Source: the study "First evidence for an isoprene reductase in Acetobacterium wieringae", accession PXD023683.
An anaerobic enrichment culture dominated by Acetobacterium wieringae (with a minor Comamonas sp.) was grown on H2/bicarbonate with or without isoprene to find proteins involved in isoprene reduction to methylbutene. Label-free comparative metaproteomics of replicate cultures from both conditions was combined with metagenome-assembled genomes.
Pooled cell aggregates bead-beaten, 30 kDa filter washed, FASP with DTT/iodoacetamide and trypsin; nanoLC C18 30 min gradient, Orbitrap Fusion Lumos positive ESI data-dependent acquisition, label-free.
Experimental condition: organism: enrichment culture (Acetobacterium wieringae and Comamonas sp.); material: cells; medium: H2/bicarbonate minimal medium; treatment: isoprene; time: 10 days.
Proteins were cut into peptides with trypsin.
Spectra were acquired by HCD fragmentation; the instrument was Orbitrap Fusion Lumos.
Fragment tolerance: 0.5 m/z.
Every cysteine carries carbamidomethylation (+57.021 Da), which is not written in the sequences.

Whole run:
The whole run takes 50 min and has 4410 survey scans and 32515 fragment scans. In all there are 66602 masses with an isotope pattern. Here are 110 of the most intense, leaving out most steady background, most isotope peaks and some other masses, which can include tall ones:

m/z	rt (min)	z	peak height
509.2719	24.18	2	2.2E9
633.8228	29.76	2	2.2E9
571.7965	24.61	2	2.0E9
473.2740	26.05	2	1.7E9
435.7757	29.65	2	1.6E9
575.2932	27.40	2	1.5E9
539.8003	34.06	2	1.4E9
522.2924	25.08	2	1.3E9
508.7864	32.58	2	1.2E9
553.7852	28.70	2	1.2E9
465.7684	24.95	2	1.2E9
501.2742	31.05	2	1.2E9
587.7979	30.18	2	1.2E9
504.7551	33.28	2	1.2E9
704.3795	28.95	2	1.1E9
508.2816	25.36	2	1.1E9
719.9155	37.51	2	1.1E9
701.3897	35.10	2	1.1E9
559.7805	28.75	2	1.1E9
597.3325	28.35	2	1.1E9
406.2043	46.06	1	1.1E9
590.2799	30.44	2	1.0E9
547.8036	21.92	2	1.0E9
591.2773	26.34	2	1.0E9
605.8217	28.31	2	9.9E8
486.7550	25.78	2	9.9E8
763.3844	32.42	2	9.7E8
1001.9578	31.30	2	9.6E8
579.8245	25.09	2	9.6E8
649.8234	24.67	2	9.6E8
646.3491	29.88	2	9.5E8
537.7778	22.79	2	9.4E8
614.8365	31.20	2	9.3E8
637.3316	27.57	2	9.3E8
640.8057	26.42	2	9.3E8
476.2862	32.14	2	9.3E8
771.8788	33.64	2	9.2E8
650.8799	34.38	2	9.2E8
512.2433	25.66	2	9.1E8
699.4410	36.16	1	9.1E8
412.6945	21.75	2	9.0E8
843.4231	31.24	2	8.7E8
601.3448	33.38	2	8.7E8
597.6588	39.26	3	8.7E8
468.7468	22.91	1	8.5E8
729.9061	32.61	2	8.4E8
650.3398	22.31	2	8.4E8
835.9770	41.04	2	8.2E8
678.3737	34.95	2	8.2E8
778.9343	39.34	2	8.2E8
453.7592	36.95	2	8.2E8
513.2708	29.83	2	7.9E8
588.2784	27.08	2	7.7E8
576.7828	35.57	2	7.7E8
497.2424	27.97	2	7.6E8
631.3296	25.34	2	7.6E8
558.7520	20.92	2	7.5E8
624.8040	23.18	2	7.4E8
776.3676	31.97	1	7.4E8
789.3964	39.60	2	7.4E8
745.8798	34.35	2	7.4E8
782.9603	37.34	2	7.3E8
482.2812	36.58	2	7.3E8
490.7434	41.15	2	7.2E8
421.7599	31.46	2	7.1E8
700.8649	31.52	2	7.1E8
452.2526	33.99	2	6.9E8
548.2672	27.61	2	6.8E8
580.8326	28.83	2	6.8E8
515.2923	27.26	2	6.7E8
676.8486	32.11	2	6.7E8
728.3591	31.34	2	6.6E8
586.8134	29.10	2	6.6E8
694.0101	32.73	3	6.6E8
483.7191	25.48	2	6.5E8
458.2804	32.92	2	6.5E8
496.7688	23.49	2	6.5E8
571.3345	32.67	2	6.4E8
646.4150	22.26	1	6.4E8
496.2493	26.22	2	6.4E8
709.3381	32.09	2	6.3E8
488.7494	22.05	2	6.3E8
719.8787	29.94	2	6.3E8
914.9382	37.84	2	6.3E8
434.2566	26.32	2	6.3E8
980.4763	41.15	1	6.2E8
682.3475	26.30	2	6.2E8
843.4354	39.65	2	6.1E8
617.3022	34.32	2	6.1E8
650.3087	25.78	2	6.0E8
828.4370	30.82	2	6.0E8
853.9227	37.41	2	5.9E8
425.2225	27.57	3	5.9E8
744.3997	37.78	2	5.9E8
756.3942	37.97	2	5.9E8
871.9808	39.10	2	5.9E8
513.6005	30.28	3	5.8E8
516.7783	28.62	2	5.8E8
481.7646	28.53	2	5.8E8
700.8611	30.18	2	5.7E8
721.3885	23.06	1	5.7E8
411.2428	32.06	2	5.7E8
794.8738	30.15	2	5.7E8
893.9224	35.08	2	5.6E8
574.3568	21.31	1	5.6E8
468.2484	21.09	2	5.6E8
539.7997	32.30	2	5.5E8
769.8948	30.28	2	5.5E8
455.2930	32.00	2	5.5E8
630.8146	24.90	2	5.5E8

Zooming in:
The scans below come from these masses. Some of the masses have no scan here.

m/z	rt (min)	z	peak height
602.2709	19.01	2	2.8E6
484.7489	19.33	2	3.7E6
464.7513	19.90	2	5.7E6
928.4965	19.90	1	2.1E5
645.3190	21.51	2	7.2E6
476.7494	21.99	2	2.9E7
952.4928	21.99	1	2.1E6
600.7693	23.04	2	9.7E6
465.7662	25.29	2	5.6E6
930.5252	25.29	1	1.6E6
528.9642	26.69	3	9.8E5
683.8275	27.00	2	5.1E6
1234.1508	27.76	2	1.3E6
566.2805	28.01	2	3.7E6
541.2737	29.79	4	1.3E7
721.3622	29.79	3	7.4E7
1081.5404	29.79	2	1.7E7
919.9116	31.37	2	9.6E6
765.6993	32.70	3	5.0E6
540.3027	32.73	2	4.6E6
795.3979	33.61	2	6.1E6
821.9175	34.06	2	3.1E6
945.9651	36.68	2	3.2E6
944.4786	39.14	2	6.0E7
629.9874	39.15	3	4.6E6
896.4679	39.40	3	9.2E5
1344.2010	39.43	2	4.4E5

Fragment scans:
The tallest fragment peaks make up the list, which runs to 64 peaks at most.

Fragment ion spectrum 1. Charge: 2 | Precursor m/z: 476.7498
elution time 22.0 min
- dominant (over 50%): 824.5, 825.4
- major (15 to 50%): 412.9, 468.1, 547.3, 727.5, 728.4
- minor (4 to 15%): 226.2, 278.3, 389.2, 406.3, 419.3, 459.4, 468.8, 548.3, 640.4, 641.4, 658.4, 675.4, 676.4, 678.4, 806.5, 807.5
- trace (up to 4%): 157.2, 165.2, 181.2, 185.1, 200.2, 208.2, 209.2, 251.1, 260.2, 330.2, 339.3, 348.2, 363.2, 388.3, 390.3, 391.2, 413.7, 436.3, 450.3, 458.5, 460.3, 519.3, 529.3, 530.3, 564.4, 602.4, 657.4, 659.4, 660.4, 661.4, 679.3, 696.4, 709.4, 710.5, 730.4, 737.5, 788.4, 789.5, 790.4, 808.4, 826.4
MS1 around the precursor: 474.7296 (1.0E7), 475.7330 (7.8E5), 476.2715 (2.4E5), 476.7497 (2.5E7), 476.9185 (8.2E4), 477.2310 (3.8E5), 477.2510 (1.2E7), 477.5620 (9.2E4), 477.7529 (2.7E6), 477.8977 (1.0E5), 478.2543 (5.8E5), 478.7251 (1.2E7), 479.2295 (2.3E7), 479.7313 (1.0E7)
Possible sequences: {"KPSYAQMK": 0.99}
Assigned peaks: {"209.2": "b2-NH3", "226.2": "b2", "260.2": "y2-H2O", "278.3": "y2", "388.3": "y3-H2O", "389.2": "y3-NH3", "390.3": "y3-NH3 M+1", "406.3": "y3", "412.9": "y7^2", "468.1": "precursor-H2O^2", "529.3": "b5-H2O", "530.3": "b5-NH3", "547.3": "b5", "548.3": "b5 M+1", "640.4": "y5", "641.4": "y5 M+1", "658.4": "b6-NH3", "659.4": "b6-NH3 M+1", "675.4": "b6", "676.4": "b6 M+1", "709.4": "y6-H2O", "727.5": "y6", "728.4": "y6 M+1", "789.5": "b7-NH3", "806.5": "b7", "824.5": "y7", "825.4": "y7 M+1"}

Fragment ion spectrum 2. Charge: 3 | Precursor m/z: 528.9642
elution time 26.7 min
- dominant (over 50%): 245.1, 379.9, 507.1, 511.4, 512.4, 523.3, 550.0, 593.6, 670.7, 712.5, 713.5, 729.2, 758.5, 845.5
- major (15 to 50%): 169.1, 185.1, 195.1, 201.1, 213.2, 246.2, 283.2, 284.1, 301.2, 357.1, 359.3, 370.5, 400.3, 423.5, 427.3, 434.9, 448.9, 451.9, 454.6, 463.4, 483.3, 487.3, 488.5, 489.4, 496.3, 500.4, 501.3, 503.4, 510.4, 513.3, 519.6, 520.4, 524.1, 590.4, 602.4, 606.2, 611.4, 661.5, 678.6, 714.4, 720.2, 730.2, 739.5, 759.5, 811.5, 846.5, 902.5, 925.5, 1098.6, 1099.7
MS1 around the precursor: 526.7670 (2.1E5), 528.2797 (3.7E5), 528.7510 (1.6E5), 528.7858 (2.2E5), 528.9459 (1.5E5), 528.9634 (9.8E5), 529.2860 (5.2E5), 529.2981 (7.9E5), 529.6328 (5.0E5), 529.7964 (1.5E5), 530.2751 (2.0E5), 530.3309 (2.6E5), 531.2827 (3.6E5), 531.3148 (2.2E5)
Possible sequences: {"KTGLSPVYHVQEVK": 0.99}
Assigned peaks: {"213.2": "b2-NH3", "400.3": "b4", "451.9": "y7^2", "483.3": "b9-H2O^2", "487.3": "b5", "503.4": "y4", "523.3": "precursor-H2O^3", "550.0": "y9^2", "593.6": "y10^2", "602.4": "y5", "606.2": "b11^2", "670.7": "b12^2", "678.6": "y12^2", "720.2": "b13^2 or y13-H2O^2", "729.2": "y13^2", "739.5": "y6", "902.5": "y7", "1098.6": "y9", "1099.7": "y9 M+1"}

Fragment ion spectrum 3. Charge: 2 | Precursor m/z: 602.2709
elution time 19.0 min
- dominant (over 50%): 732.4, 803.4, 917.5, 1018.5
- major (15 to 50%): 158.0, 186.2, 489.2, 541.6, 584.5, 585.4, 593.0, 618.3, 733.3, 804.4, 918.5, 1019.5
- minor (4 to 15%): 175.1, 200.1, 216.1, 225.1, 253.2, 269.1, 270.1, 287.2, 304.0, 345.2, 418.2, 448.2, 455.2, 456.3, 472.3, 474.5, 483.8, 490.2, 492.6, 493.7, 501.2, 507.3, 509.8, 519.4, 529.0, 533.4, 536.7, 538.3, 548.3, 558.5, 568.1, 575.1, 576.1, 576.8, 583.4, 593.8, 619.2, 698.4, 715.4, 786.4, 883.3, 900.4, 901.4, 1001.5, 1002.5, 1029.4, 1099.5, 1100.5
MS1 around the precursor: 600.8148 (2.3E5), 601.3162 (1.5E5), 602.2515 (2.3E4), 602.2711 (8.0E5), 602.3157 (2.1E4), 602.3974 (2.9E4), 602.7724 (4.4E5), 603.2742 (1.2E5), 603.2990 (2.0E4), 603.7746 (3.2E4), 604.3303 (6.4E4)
Possible sequences: {"NATNANEANER": 0.99}
Assigned peaks: {"158.0": "a2 or y1-NH3", "175.1": "y1", "186.2": "b2", "269.1": "b3-H2O", "287.2": "b3", "304.0": "y2", "418.2": "y3", "455.2": "b5-NH3", "472.3": "b5", "489.2": "y4", "490.2": "y4 M+1", "509.8": "y9^2", "618.3": "y5", "619.2": "y5 M+1", "698.4": "b7-NH3", "732.4": "y6", "733.3": "y6 M+1", "786.4": "b8", "803.4": "y7", "804.4": "y7 M+1", "883.3": "b9-NH3", "900.4": "b9", "917.5": "y8", "918.5": "y8 M+1", "1001.5": "y9-NH3 or a10", "1018.5": "y9", "1019.5": "y9 M+1", "1029.4": "b10"}

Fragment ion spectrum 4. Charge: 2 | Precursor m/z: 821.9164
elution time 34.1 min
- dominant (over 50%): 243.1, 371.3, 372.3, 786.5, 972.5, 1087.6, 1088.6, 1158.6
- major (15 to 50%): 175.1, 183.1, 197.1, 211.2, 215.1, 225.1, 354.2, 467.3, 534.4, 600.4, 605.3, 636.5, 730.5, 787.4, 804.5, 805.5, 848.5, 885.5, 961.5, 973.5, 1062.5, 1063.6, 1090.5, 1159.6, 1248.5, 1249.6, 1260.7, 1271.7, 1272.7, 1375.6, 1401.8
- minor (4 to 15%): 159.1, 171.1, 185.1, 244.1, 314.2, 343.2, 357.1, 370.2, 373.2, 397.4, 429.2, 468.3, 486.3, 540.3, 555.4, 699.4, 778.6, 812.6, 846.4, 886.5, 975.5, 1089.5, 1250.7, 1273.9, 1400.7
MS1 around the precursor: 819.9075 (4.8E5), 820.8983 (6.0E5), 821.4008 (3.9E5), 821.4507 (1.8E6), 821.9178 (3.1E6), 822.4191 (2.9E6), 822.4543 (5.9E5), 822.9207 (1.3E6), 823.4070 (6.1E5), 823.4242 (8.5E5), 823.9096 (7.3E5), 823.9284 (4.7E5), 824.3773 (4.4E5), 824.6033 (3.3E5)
Possible sequences: {"ELELADSVSVNDPVR": 0.99}
Assigned peaks: {"175.1": "y1", "215.1": "a2", "225.1": "b2-H2O", "243.1": "b2", "354.2": "b3-H2O", "371.3": "y3", "467.3": "b4-H2O", "486.3": "y4", "600.4": "y5", "636.5": "y12^2", "699.4": "y6", "786.5": "y7", "787.4": "y7 M+1", "885.5": "y8", "886.5": "y8 M+1", "972.5": "y9", "973.5": "y9 M+1", "1087.6": "y10", "1088.6": "y10 M+1", "1158.6": "y11", "1159.6": "y11 M+1", "1271.7": "y12", "1272.7": "b12", "1273.9": "b12 M+1", "1400.7": "y13"}

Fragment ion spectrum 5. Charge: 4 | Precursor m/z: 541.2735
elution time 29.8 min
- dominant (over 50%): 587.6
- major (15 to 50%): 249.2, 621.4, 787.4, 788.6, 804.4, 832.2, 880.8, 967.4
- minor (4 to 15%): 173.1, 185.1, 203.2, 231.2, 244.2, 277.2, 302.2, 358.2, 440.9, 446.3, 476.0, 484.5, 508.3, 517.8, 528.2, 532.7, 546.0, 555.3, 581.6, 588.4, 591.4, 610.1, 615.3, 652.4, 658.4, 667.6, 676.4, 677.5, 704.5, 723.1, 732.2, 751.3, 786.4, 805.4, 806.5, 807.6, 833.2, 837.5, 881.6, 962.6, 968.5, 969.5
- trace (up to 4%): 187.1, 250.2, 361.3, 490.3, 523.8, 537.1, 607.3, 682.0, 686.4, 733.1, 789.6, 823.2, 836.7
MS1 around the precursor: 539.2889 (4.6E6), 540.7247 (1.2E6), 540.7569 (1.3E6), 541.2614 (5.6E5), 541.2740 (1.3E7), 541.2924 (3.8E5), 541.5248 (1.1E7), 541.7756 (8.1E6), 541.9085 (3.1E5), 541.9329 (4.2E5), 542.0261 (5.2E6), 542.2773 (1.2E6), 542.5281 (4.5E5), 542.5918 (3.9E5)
Possible sequences: {"DGETPSLEDKKEEITETLK": 0.99}
Assigned peaks: {"173.1": "b2", "302.2": "b3", "361.3": "y3", "490.3": "y4", "546.0": "y9^2", "587.6": "y15^3", "591.4": "y5", "610.1": "y10^2", "621.4": "y16^3", "686.4": "y6-H2O", "704.5": "y6", "732.2": "y12^2", "786.4": "b14^2", "788.6": "y13^2", "832.2": "y14^2", "880.8": "y15^2", "962.6": "y8"}

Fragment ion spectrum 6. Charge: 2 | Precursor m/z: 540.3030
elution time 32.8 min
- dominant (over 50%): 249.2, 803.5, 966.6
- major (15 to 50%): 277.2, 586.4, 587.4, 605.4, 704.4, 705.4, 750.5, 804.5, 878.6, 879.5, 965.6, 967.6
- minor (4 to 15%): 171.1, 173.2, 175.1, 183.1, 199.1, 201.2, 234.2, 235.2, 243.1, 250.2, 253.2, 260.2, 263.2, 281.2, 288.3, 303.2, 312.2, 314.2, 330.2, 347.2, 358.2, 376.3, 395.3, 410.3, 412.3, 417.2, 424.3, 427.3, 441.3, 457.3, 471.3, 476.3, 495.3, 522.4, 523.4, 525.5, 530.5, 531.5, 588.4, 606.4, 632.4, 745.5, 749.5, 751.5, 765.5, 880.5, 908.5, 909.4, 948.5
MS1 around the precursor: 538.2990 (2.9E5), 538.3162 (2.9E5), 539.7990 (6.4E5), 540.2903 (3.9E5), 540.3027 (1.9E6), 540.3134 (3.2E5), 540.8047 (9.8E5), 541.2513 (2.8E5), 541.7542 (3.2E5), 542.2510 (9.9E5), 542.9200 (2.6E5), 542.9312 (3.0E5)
Possible sequences: {"IYVVEELSK": 0.99}
Assigned peaks: {"234.2": "y2", "249.2": "a2", "260.2": "b2-NH3", "277.2": "b2", "303.2": "y5^2", "330.2": "y3-NH3", "347.2": "y3", "358.2": "b3-H2O", "376.3": "b3", "457.3": "b4-H2O", "476.3": "y4", "586.4": "b5-H2O", "605.4": "y5", "606.4": "y5 M+1", "704.4": "y6", "705.4": "y6 M+1", "803.5": "y7", "804.5": "y7 M+1", "948.5": "y8-H2O", "966.6": "y8", "967.6": "y8 M+1"}

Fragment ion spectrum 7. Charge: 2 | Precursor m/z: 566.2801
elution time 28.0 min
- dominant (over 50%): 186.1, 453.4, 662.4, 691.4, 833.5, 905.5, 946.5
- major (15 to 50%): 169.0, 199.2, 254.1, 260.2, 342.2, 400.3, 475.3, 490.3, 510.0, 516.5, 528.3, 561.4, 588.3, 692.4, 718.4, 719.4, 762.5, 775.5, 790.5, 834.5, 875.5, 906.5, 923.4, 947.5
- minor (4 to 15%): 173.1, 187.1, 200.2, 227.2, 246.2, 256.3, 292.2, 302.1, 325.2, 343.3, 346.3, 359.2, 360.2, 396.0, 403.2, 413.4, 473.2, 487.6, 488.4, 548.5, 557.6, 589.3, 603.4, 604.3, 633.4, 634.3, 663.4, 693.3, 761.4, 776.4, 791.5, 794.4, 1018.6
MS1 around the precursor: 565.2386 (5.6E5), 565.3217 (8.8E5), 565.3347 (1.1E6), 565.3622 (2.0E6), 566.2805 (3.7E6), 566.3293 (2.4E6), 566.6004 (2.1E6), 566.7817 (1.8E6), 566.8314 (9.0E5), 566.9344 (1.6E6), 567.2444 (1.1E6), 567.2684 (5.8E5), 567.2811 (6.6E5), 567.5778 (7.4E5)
Possible sequences: {"ANLDDDEIVK": 0.98}
Assigned peaks: {"169.0": "b2-NH3", "186.1": "b2", "246.2": "y2", "359.2": "y3", "488.4": "y4", "557.6": "precursor-H2O^2", "603.4": "y5", "718.4": "y6", "719.4": "y6 M+1", "833.5": "y7", "834.5": "y7 M+1", "946.5": "y8", "947.5": "y8 M+1"}

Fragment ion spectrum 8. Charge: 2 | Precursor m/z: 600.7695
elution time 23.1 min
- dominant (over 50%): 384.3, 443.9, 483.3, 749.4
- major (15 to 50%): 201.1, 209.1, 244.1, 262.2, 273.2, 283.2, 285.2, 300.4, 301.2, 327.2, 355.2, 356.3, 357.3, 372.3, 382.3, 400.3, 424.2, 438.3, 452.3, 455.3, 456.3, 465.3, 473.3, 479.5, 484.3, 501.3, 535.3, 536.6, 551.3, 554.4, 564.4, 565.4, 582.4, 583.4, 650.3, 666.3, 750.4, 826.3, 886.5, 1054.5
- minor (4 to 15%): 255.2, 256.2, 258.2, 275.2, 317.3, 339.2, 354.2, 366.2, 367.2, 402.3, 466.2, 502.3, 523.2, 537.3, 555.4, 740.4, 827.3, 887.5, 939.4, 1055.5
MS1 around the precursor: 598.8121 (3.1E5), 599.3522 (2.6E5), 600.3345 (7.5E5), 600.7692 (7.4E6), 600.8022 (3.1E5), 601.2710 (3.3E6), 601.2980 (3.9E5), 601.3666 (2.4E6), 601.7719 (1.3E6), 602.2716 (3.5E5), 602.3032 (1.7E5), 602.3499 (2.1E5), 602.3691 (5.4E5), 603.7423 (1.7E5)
Possible sequences: {"AGDAHVDCLDK": 0.99}
Assigned peaks: {"244.1": "b3", "262.2": "y2", "424.2": "a5", "443.9": "y7^2", "452.3": "b5", "479.5": "y8^2", "535.3": "y4", "551.3": "b6", "565.4": "y10^2", "650.3": "y5", "666.3": "b7", "749.4": "y6", "750.4": "y6 M+1", "826.3": "b8", "827.3": "b8 M+1", "886.5": "y7", "887.5": "y7 M+1", "939.4": "b9", "1054.5": "b10"}

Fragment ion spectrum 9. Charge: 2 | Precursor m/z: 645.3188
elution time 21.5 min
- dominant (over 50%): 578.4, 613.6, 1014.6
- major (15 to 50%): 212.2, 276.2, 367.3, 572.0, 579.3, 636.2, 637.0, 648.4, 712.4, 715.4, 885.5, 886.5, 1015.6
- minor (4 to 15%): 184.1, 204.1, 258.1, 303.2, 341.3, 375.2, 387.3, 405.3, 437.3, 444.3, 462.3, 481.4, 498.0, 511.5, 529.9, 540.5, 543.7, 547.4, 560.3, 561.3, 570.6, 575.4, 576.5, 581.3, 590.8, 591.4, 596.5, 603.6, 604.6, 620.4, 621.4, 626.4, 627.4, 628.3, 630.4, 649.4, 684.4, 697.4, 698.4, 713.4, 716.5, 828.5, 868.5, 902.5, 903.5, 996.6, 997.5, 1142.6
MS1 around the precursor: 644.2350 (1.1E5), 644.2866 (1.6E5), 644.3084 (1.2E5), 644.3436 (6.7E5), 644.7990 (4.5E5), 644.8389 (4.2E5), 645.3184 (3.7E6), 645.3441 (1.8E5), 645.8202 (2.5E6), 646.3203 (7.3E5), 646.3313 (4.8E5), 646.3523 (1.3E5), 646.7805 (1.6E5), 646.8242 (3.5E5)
Possible sequences: {"M(ox)KEGIHPNYGK": 0.99}
Assigned peaks: {"204.1": "y2", "258.1": "b2-H2O", "276.2": "b2", "367.3": "y3", "387.3": "b3-H2O", "405.3": "b3", "444.3": "b4-H2O", "462.3": "b4", "481.4": "y4", "547.4": "a5", "561.3": "y5-NH3", "572.0": "y10^2", "575.4": "b5", "578.4": "y5", "579.3": "y5 M+1", "636.2": "precursor-H2O^2", "684.4": "a6", "697.4": "y6-H2O", "712.4": "b6", "713.4": "b6 M+1", "715.4": "y6", "716.5": "y6 M+1", "828.5": "y7", "868.5": "y8-NH3", "885.5": "y8", "886.5": "y8 M+1", "996.6": "y9-H2O", "1014.6": "y9", "1015.6": "y9 M+1", "1142.6": "y10"}

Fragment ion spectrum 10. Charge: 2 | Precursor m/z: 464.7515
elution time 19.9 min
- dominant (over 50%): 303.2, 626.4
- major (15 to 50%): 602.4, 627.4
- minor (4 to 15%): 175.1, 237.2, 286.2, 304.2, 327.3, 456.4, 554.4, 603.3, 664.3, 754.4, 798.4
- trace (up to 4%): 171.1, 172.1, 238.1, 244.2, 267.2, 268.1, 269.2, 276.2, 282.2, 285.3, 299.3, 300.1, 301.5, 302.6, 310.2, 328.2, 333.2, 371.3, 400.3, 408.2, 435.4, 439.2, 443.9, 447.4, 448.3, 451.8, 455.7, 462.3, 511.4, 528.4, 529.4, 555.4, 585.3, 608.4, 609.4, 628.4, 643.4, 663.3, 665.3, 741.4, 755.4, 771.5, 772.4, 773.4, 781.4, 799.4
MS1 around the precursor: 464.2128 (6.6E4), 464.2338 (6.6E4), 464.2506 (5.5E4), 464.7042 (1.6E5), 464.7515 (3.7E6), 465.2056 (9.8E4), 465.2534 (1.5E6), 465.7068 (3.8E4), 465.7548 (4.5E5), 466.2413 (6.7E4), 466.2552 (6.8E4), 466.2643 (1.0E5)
Possible sequences: {"LGRPSDQR": 0.99}
Assigned peaks: {"175.1": "y1", "285.3": "y2-H2O", "286.2": "y2-NH3", "303.2": "y2", "310.2": "b3-NH3", "327.3": "b3", "602.4": "y5", "603.3": "y5 M+1", "609.4": "b6-NH3", "626.4": "b6", "627.4": "b6 M+1", "754.4": "b7", "798.4": "y7-NH3", "799.4": "y7-NH3 M+1"}

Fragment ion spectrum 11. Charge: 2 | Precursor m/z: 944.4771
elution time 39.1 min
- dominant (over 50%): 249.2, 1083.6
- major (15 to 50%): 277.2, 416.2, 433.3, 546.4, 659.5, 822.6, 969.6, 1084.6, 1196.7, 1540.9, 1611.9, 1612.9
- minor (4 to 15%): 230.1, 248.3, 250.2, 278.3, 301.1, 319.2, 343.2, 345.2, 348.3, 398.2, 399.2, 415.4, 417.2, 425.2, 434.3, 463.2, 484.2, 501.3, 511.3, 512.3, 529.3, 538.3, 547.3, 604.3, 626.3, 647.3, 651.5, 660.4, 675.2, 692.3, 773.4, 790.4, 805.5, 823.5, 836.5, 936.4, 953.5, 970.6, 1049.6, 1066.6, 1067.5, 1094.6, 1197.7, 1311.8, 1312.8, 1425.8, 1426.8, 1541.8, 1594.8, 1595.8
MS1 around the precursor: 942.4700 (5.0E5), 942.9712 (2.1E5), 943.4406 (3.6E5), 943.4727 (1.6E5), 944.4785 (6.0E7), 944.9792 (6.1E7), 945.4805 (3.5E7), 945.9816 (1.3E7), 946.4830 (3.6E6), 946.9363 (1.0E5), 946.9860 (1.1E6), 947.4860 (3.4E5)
Possible sequences: {"YIADNDINFYIINATK": 0.99}
Assigned peaks: {"248.3": "y2", "249.2": "a2", "277.2": "b2", "319.2": "y3", "348.3": "b3", "415.4": "y4-H2O", "433.3": "y4", "434.3": "y4 M+1", "463.2": "b4", "529.3": "y5-NH3", "546.4": "y5", "547.3": "y5 M+1", "659.5": "y6", "660.4": "y6 M+1", "675.2": "b6-NH3", "692.3": "b6", "805.5": "b7", "822.6": "y7", "823.5": "y7 M+1", "969.6": "y8", "970.6": "y8 M+1", "1049.6": "b9-NH3", "1066.6": "b9", "1067.5": "b9 M+1", "1083.6": "y9", "1084.6": "y9 M+1", "1196.7": "y10", "1197.7": "y10 M+1", "1311.8": "y11", "1312.8": "y11 M+1", "1425.8": "y12", "1426.8": "y12 M+1", "1540.9": "y13", "1541.8": "y13 M+1", "1594.8": "y14-NH3", "1595.8": "y14-NH3 M+1", "1611.9": "y14", "1612.9": "y14 M+1"}

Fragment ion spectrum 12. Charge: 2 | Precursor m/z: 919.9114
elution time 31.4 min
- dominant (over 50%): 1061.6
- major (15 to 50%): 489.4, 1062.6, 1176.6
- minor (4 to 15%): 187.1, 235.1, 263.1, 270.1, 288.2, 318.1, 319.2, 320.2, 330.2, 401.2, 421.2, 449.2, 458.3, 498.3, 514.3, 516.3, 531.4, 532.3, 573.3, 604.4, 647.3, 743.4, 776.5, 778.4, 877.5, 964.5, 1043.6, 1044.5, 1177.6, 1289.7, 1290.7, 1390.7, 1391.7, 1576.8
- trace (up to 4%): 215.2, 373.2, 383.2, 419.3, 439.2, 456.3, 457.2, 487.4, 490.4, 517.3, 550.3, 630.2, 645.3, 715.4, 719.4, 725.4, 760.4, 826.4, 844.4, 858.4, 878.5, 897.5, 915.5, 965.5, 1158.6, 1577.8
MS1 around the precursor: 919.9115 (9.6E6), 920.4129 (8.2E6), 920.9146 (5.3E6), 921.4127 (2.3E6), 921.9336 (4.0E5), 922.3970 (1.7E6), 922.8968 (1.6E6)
Possible sequences: {"MMGETLDPSTGDDGLTAK": 0.99}
Assigned peaks: {"235.1": "a2", "263.1": "b2", "320.2": "b3", "421.2": "a4", "449.2": "b4", "489.4": "y5", "490.4": "y5 M+1", "531.4": "y11^2", "532.3": "b5-H2O", "550.3": "b5", "604.4": "y6", "645.3": "b6-H2O", "719.4": "y7", "776.5": "y8", "778.4": "b7", "858.4": "b8-NH3", "877.5": "y9", "878.5": "y9 M+1", "964.5": "y10", "965.5": "y10 M+1", "1043.6": "y11-H2O", "1061.6": "y11", "1062.6": "y11 M+1", "1158.6": "y12-H2O", "1176.6": "y12", "1177.6": "y12 M+1", "1289.7": "y13", "1290.7": "y13 M+1", "1390.7": "y14", "1391.7": "y14 M+1", "1576.8": "y16", "1577.8": "y16 M+1"}

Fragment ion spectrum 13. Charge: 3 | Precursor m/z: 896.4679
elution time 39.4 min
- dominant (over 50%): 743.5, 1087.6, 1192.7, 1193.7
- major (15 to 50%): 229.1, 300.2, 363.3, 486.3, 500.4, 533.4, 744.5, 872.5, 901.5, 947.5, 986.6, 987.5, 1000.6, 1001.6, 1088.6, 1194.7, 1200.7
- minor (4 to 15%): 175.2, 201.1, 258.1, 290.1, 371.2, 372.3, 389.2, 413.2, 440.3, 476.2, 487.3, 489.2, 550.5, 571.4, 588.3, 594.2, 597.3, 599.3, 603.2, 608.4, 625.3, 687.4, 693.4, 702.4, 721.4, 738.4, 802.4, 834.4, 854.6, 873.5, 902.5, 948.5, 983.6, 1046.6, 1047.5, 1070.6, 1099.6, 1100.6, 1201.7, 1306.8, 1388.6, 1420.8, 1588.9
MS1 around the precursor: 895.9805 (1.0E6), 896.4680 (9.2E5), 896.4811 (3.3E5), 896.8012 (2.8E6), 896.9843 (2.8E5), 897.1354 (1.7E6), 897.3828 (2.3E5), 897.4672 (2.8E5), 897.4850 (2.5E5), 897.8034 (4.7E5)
Possible sequences: {"VAQNPDLYVVSSDVLTNEPIGITSR": 0.99}
Assigned peaks: {"175.2": "y1", "363.3": "y3", "413.2": "b4", "476.2": "y4", "533.4": "y5", "550.5": "b10^2", "597.3": "a6", "608.4": "b6-NH3", "625.3": "b6", "721.4": "b7-NH3", "738.4": "b7", "743.5": "y7", "854.6": "y8-H2O", "872.5": "y8", "873.5": "y8 M+1", "901.5": "b8", "902.5": "b8 M+1", "983.6": "b9-NH3", "986.6": "y9", "987.5": "y9 M+1", "1000.6": "b9", "1001.6": "b9 M+1", "1070.6": "y10-NH3", "1087.6": "y10", "1088.6": "y10 M+1", "1099.6": "b10", "1100.6": "b10 M+1", "1200.7": "y11", "1201.7": "y11 M+1", "1388.6": "b13", "1588.9": "y15"}

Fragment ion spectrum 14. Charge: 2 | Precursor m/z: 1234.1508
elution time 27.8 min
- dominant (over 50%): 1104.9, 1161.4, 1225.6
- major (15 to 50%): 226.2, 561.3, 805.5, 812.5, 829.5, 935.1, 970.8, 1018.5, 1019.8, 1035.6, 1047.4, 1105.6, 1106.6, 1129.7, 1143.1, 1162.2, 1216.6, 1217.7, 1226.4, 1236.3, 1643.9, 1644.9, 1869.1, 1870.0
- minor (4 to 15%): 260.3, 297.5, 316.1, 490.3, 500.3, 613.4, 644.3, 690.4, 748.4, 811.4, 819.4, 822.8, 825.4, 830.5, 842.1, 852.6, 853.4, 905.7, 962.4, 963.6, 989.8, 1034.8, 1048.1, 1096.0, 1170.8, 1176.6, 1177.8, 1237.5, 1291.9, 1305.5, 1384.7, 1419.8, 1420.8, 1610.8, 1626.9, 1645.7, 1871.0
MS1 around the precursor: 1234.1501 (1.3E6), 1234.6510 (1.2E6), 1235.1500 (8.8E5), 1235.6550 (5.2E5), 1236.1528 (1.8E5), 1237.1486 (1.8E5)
Possible sequences: {"ALVDEAPKPLKEGATKEEADDIK": 0.99}
Assigned peaks: {"260.3": "y2", "490.3": "y4", "500.3": "a5", "561.3": "y5", "690.4": "y6", "819.4": "y7", "822.8": "y15^2", "935.1": "y17^2", "970.8": "y18^2", "989.8": "b19^2", "1034.8": "b10", "1104.9": "b21^2", "1161.4": "b22^2", "1176.6": "y11", "1225.6": "precursor-H2O^2", "1291.9": "b12", "1305.5": "y12", "1419.8": "b14", "1420.8": "b14 M+1", "1643.9": "y15", "1644.9": "y15 M+1", "1869.1": "y17"}

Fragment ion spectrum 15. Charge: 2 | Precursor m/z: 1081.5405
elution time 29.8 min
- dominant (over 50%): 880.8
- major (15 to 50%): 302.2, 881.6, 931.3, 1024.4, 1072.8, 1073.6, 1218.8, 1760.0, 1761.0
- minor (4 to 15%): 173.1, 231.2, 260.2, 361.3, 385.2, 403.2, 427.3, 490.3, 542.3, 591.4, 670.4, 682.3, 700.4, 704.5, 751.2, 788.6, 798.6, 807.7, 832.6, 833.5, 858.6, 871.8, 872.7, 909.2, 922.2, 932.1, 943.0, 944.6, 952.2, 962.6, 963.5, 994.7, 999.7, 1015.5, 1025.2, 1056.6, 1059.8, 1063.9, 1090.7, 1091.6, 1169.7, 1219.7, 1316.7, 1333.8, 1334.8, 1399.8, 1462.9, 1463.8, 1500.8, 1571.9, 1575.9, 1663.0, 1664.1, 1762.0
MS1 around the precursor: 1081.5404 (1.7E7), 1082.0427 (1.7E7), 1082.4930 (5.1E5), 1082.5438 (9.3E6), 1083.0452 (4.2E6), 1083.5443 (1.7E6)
Same neutral mass as scan 5, at another charge and at about the same time. Recurring here: scan 5's b3, y3, y4, y5, y6, y8, y13^2 and y15^2.
Possible sequences: {"DGETPSLEDKKEEITETLK": 0.99}
Assigned peaks: {"173.1": "b2", "260.2": "y2", "302.2": "b3", "361.3": "y3", "385.2": "b4-H2O", "403.2": "b4", "490.3": "y4", "591.4": "y5", "682.3": "b7-H2O", "700.4": "b7", "704.5": "y6", "788.6": "y13^2", "833.5": "y7", "871.8": "y15-H2O^2", "880.8": "y15^2", "922.2": "y16-H2O^2", "931.3": "y16^2", "952.2": "b17^2", "962.6": "y8", "963.5": "y8 M+1", "1024.4": "y18^2", "1072.8": "precursor-H2O^2", "1090.7": "y9", "1091.6": "y9 M+1", "1218.8": "y10", "1219.7": "y10 M+1", "1316.7": "y11-NH3", "1333.8": "y11", "1334.8": "y11 M+1", "1462.9": "y12", "1463.8": "y12 M+1", "1571.9": "b14", "1575.9": "y13", "1663.0": "y14", "1664.1": "y14 M+1", "1760.0": "y15", "1761.0": "y15 M+1"}

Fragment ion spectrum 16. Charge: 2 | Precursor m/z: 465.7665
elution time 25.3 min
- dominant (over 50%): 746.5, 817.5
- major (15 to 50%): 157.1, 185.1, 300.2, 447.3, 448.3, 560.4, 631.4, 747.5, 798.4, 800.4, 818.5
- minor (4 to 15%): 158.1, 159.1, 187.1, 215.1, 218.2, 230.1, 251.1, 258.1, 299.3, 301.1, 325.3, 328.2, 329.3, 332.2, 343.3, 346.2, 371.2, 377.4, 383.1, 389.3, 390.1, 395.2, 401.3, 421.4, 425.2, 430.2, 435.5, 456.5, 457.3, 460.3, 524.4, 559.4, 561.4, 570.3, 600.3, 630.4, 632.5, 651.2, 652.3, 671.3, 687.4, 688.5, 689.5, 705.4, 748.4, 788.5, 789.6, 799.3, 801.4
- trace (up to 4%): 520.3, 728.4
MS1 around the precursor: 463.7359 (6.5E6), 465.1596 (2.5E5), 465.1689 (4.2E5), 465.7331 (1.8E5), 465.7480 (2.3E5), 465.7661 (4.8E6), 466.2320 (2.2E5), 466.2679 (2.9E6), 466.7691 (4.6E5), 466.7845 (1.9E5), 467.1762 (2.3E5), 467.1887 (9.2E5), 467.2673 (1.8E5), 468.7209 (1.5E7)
Possible sequences: {"IADAITQAK": 0.99}
Assigned peaks: {"157.1": "a2", "185.1": "b2", "218.2": "y2", "300.2": "b3", "328.2": "y3-H2O", "329.3": "y3-NH3", "346.2": "y3", "371.2": "b4", "447.3": "y4", "448.3": "y4 M+1", "560.4": "y5", "561.4": "y5 M+1", "631.4": "y6", "632.5": "y6 M+1", "728.4": "y7-H2O", "746.5": "y7", "747.5": "y7 M+1", "800.4": "y8-NH3", "801.4": "y8-NH3 M+1", "817.5": "y8", "818.5": "y8 M+1"}

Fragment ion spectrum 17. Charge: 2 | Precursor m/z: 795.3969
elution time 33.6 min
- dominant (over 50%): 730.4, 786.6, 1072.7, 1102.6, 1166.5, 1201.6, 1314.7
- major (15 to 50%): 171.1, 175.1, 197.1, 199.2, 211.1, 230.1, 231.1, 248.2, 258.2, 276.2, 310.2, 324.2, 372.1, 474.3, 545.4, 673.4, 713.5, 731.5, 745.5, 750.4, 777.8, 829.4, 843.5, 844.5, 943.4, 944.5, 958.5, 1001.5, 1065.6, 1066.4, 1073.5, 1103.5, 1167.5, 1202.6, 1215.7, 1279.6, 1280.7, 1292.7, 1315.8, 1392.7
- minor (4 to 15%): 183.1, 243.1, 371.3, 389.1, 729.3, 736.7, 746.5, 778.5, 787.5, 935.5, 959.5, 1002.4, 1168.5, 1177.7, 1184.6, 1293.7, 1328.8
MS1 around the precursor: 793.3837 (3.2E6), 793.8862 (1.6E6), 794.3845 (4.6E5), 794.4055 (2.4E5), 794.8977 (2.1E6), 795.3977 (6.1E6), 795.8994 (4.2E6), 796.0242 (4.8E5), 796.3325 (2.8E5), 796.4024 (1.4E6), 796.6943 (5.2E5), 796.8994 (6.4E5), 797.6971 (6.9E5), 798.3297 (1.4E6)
Possible sequences: {"QFLENDLGQAGLER": 0.99}
Assigned peaks: {"175.1": "y1", "248.2": "a2", "258.2": "b2-H2O", "276.2": "b2", "371.3": "b3-H2O", "372.1": "b3-NH3", "389.1": "b3", "474.3": "y4", "545.4": "y5", "673.4": "y6", "729.3": "b6-H2O", "730.4": "y7", "731.5": "y7 M+1", "786.6": "precursor-H2O^2", "843.5": "y8", "844.5": "y8 M+1", "958.5": "y9", "959.5": "y9 M+1", "1072.7": "y10", "1073.5": "y10 M+1", "1184.6": "y11-NH3", "1201.6": "y11", "1202.6": "y11 M+1", "1314.7": "y12", "1315.8": "y12 M+1"}

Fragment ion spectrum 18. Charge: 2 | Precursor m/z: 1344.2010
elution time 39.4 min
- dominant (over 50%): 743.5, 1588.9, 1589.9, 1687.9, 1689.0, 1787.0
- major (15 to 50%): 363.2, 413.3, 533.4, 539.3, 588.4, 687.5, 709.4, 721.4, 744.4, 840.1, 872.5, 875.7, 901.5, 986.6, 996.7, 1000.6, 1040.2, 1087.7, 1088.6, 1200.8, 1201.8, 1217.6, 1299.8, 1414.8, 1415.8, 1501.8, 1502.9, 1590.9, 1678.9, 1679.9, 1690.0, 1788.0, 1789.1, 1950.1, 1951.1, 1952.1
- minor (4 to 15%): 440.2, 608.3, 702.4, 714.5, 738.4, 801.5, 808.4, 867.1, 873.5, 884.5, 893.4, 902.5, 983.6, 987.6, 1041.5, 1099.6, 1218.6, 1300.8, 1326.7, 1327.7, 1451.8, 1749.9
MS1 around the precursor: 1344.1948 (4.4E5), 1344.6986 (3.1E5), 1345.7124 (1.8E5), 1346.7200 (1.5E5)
Same neutral mass as scan 13, in a different charge state and at about the same time. Recurring here: scan 13's y3, y5, y7, y8, y9, y10, y11 and y15.
Possible sequences: {"VAQNPDLYVVSSDVLTNEPIGITSR": 0.99}
Assigned peaks: {"363.2": "y3", "413.3": "b4", "533.4": "y5", "608.3": "b6-NH3", "721.4": "b7-NH3", "738.4": "b7", "743.5": "y7", "744.4": "y7 M+1", "872.5": "y8", "884.5": "b8-NH3", "901.5": "b8", "902.5": "b8 M+1", "983.6": "b9-NH3", "986.6": "y9", "987.6": "y9 M+1", "1000.6": "b9", "1087.7": "y10", "1088.6": "y10 M+1", "1099.6": "b10", "1200.8": "y11", "1201.8": "y11 M+1", "1299.8": "y12", "1300.8": "y12 M+1", "1414.8": "y13", "1415.8": "y13 M+1", "1501.8": "y14", "1502.9": "y14 M+1", "1588.9": "y15", "1589.9": "y15 M+1", "1687.9": "y16", "1689.0": "y16 M+1", "1787.0": "y17", "1788.0": "y17 M+1", "1950.1": "y18", "1951.1": "y18 M+1"}

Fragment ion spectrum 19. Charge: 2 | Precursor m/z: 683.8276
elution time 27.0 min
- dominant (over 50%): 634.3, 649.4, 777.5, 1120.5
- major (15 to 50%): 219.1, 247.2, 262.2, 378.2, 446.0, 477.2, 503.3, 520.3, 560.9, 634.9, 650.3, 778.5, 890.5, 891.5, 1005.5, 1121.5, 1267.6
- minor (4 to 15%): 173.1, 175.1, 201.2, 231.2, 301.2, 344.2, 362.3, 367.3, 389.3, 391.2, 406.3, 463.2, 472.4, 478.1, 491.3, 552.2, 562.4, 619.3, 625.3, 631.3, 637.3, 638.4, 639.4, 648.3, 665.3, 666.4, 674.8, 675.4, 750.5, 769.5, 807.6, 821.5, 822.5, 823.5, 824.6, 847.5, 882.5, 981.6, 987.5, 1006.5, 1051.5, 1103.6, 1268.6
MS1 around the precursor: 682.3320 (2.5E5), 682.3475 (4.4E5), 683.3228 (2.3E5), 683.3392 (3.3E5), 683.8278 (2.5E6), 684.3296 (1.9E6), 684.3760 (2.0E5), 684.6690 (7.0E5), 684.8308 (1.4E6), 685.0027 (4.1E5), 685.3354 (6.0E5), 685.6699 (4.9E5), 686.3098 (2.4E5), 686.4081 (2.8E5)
Possible sequences: {"VFDDLKEEESR": 0.99}
Assigned peaks: {"175.1": "y1", "219.1": "a2", "247.2": "b2", "262.2": "y2", "344.2": "b3-H2O", "362.3": "b3", "389.3": "y6^2", "391.2": "y3", "446.0": "y7^2", "477.2": "b4", "478.1": "b4 M+1", "503.3": "y8^2 or y4-NH3", "520.3": "y4", "560.9": "y9^2", "625.3": "y10-H2O^2", "631.3": "y5-H2O", "634.3": "y10^2", "649.4": "y5", "650.3": "y5 M+1", "674.8": "precursor-H2O^2", "777.5": "y6", "778.5": "y6 M+1", "847.5": "b7", "890.5": "y7", "891.5": "y7 M+1", "987.5": "y8-H2O", "1005.5": "y8", "1006.5": "y8 M+1", "1103.6": "y9-NH3", "1120.5": "y9", "1121.5": "y9 M+1", "1267.6": "y10", "1268.6": "y10 M+1"}

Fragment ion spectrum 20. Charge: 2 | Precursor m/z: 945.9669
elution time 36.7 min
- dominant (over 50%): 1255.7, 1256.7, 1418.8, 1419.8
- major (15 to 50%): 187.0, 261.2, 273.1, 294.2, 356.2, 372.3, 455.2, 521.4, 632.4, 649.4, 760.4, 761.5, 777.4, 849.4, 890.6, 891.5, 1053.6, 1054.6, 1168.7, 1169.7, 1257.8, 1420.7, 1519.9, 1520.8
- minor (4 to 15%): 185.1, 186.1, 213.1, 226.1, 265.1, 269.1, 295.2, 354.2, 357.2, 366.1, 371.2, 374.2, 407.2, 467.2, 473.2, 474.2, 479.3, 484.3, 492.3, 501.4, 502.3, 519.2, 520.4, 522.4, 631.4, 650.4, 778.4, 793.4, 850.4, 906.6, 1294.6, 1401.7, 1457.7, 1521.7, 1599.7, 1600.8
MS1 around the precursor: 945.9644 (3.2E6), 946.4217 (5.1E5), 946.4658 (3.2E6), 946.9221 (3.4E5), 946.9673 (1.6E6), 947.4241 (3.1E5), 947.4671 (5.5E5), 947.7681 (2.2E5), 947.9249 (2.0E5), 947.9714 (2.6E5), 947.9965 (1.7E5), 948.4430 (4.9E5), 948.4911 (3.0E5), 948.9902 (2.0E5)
Possible sequences: {"VSGQTYSDYLQQNIFK": 0.99}
Assigned peaks: {"187.0": "b2", "294.2": "y2", "354.2": "b4-H2O", "372.3": "b4", "407.2": "y3", "455.2": "b5-H2O", "473.2": "b5", "521.4": "y4", "522.4": "y4 M+1", "631.4": "y5-H2O", "632.4": "y5-NH3", "649.4": "y5", "650.4": "y5 M+1", "760.4": "y12^2 or y6-NH3", "777.4": "y6", "778.4": "y6 M+1", "890.6": "y7", "891.5": "y7 M+1", "1053.6": "y8", "1054.6": "y8 M+1", "1168.7": "y9", "1169.7": "y9 M+1", "1255.7": "y10", "1256.7": "y10 M+1", "1401.7": "y11-NH3", "1418.8": "y11", "1419.8": "y11 M+1", "1519.9": "y12", "1520.8": "y12 M+1"}

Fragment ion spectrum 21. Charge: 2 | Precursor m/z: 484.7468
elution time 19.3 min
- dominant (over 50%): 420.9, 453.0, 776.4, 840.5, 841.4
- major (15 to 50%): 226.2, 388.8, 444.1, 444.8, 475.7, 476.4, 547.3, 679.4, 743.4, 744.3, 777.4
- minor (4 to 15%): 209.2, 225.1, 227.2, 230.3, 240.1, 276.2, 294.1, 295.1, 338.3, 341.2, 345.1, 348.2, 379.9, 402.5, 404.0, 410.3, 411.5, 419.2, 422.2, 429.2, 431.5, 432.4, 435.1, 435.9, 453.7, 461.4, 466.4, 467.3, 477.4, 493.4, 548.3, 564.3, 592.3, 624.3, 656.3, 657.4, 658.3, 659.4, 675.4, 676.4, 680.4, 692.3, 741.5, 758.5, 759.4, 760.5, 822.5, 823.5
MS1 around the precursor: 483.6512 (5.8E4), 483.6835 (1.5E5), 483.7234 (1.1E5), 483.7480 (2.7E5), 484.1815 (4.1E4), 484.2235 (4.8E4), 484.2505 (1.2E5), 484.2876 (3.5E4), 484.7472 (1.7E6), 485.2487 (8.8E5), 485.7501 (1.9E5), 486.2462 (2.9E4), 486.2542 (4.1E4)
Relative to scan 1, the neutral mass is about 15.99 Da heavier. Shared peaks include that scan's b2, b5 and b6. Moved by the same mass: scan 1's b7 to 822.5, y2 to 294.1, y3 to 422.2, y5 to 656.3, y6 to 743.4.
Possible sequences: {"KPSYAQM(ox)K": 0.99}
Assigned peaks: {"209.2": "b2-NH3", "226.2": "b2", "276.2": "y2-H2O", "294.1": "y2", "420.9": "y7^2", "422.2": "y3", "475.7": "precursor-H2O^2", "493.4": "y4", "547.3": "b5", "548.3": "b5 M+1", "656.3": "y5", "675.4": "b6", "743.4": "y6", "744.3": "y6 M+1", "822.5": "b7", "840.5": "y7", "841.4": "y7 M+1"}

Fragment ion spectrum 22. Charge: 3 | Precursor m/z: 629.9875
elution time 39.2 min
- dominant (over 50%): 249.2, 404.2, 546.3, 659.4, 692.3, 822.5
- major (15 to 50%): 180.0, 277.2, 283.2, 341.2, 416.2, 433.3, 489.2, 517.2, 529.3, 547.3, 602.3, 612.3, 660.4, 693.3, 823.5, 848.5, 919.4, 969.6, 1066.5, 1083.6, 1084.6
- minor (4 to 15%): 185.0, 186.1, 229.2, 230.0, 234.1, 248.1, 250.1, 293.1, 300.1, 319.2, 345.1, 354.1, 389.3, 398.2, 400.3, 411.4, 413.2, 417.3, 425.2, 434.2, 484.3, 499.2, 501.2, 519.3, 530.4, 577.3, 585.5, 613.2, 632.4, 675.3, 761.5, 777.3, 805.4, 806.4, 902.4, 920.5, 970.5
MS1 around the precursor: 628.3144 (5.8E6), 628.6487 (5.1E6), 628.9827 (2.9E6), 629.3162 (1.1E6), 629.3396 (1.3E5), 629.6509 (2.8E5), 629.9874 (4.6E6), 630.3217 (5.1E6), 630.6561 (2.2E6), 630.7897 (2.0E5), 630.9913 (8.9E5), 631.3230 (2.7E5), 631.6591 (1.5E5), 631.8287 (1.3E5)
Same neutral mass as scan 11, in a different charge state and at about the same time. The peaks in common include scan 11's y2, y3, y4, y5, y6, y7, y8 and y9.
Possible sequences: {"YIADNDINFYIINATK": 0.99}
Assigned peaks: {"248.1": "y2", "249.2": "a2", "277.2": "b2", "319.2": "y3", "416.2": "y4-NH3", "417.3": "y4-NH3 M+1", "433.3": "y4", "434.2": "y4 M+1", "546.3": "y5", "547.3": "y5 M+1", "577.3": "b5", "659.4": "y6", "660.4": "y6 M+1", "675.3": "b6-NH3", "692.3": "b6", "693.3": "b6 M+1", "805.4": "b7", "822.5": "y7", "823.5": "y7 M+1", "919.4": "b8", "920.5": "b8 M+1", "969.6": "y8", "970.5": "y8 M+1", "1066.5": "b9", "1083.6": "y9"}

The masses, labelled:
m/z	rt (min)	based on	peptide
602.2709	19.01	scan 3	NATNANEANER
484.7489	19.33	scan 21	KPSYAQM(ox)K
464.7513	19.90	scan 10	LGRPSDQR
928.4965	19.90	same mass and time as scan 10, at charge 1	LGRPSDQR
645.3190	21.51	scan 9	M(ox)KEGIHPNYGK
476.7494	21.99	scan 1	KPSYAQMK
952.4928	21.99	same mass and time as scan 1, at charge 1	KPSYAQMK
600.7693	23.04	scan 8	AGDAHVDCLDK
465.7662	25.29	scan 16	IADAITQAK
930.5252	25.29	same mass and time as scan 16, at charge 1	IADAITQAK
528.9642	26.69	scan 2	KTGLSPVYHVQEVK
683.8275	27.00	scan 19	VFDDLKEEESR
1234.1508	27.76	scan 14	ALVDEAPKPLKEGATKEEADDIK
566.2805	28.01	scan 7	ANLDDDEIVK
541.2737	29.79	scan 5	DGETPSLEDKKEEITETLK
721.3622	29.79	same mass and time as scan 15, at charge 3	DGETPSLEDKKEEITETLK
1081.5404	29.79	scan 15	DGETPSLEDKKEEITETLK
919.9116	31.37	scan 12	MMGETLDPSTGDDGLTAK
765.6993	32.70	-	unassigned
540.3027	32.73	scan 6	IYVVEELSK
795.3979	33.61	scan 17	QFLENDLGQAGLER
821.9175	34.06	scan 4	ELELADSVSVNDPVR
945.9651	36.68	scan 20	VSGQTYSDYLQQNIFK
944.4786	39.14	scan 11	YIADNDINFYIINATK
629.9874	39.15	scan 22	YIADNDINFYIINATK
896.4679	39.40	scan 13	VAQNPDLYVVSSDVLTNEPIGITSR
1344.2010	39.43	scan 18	VAQNPDLYVVSSDVLTNEPIGITSR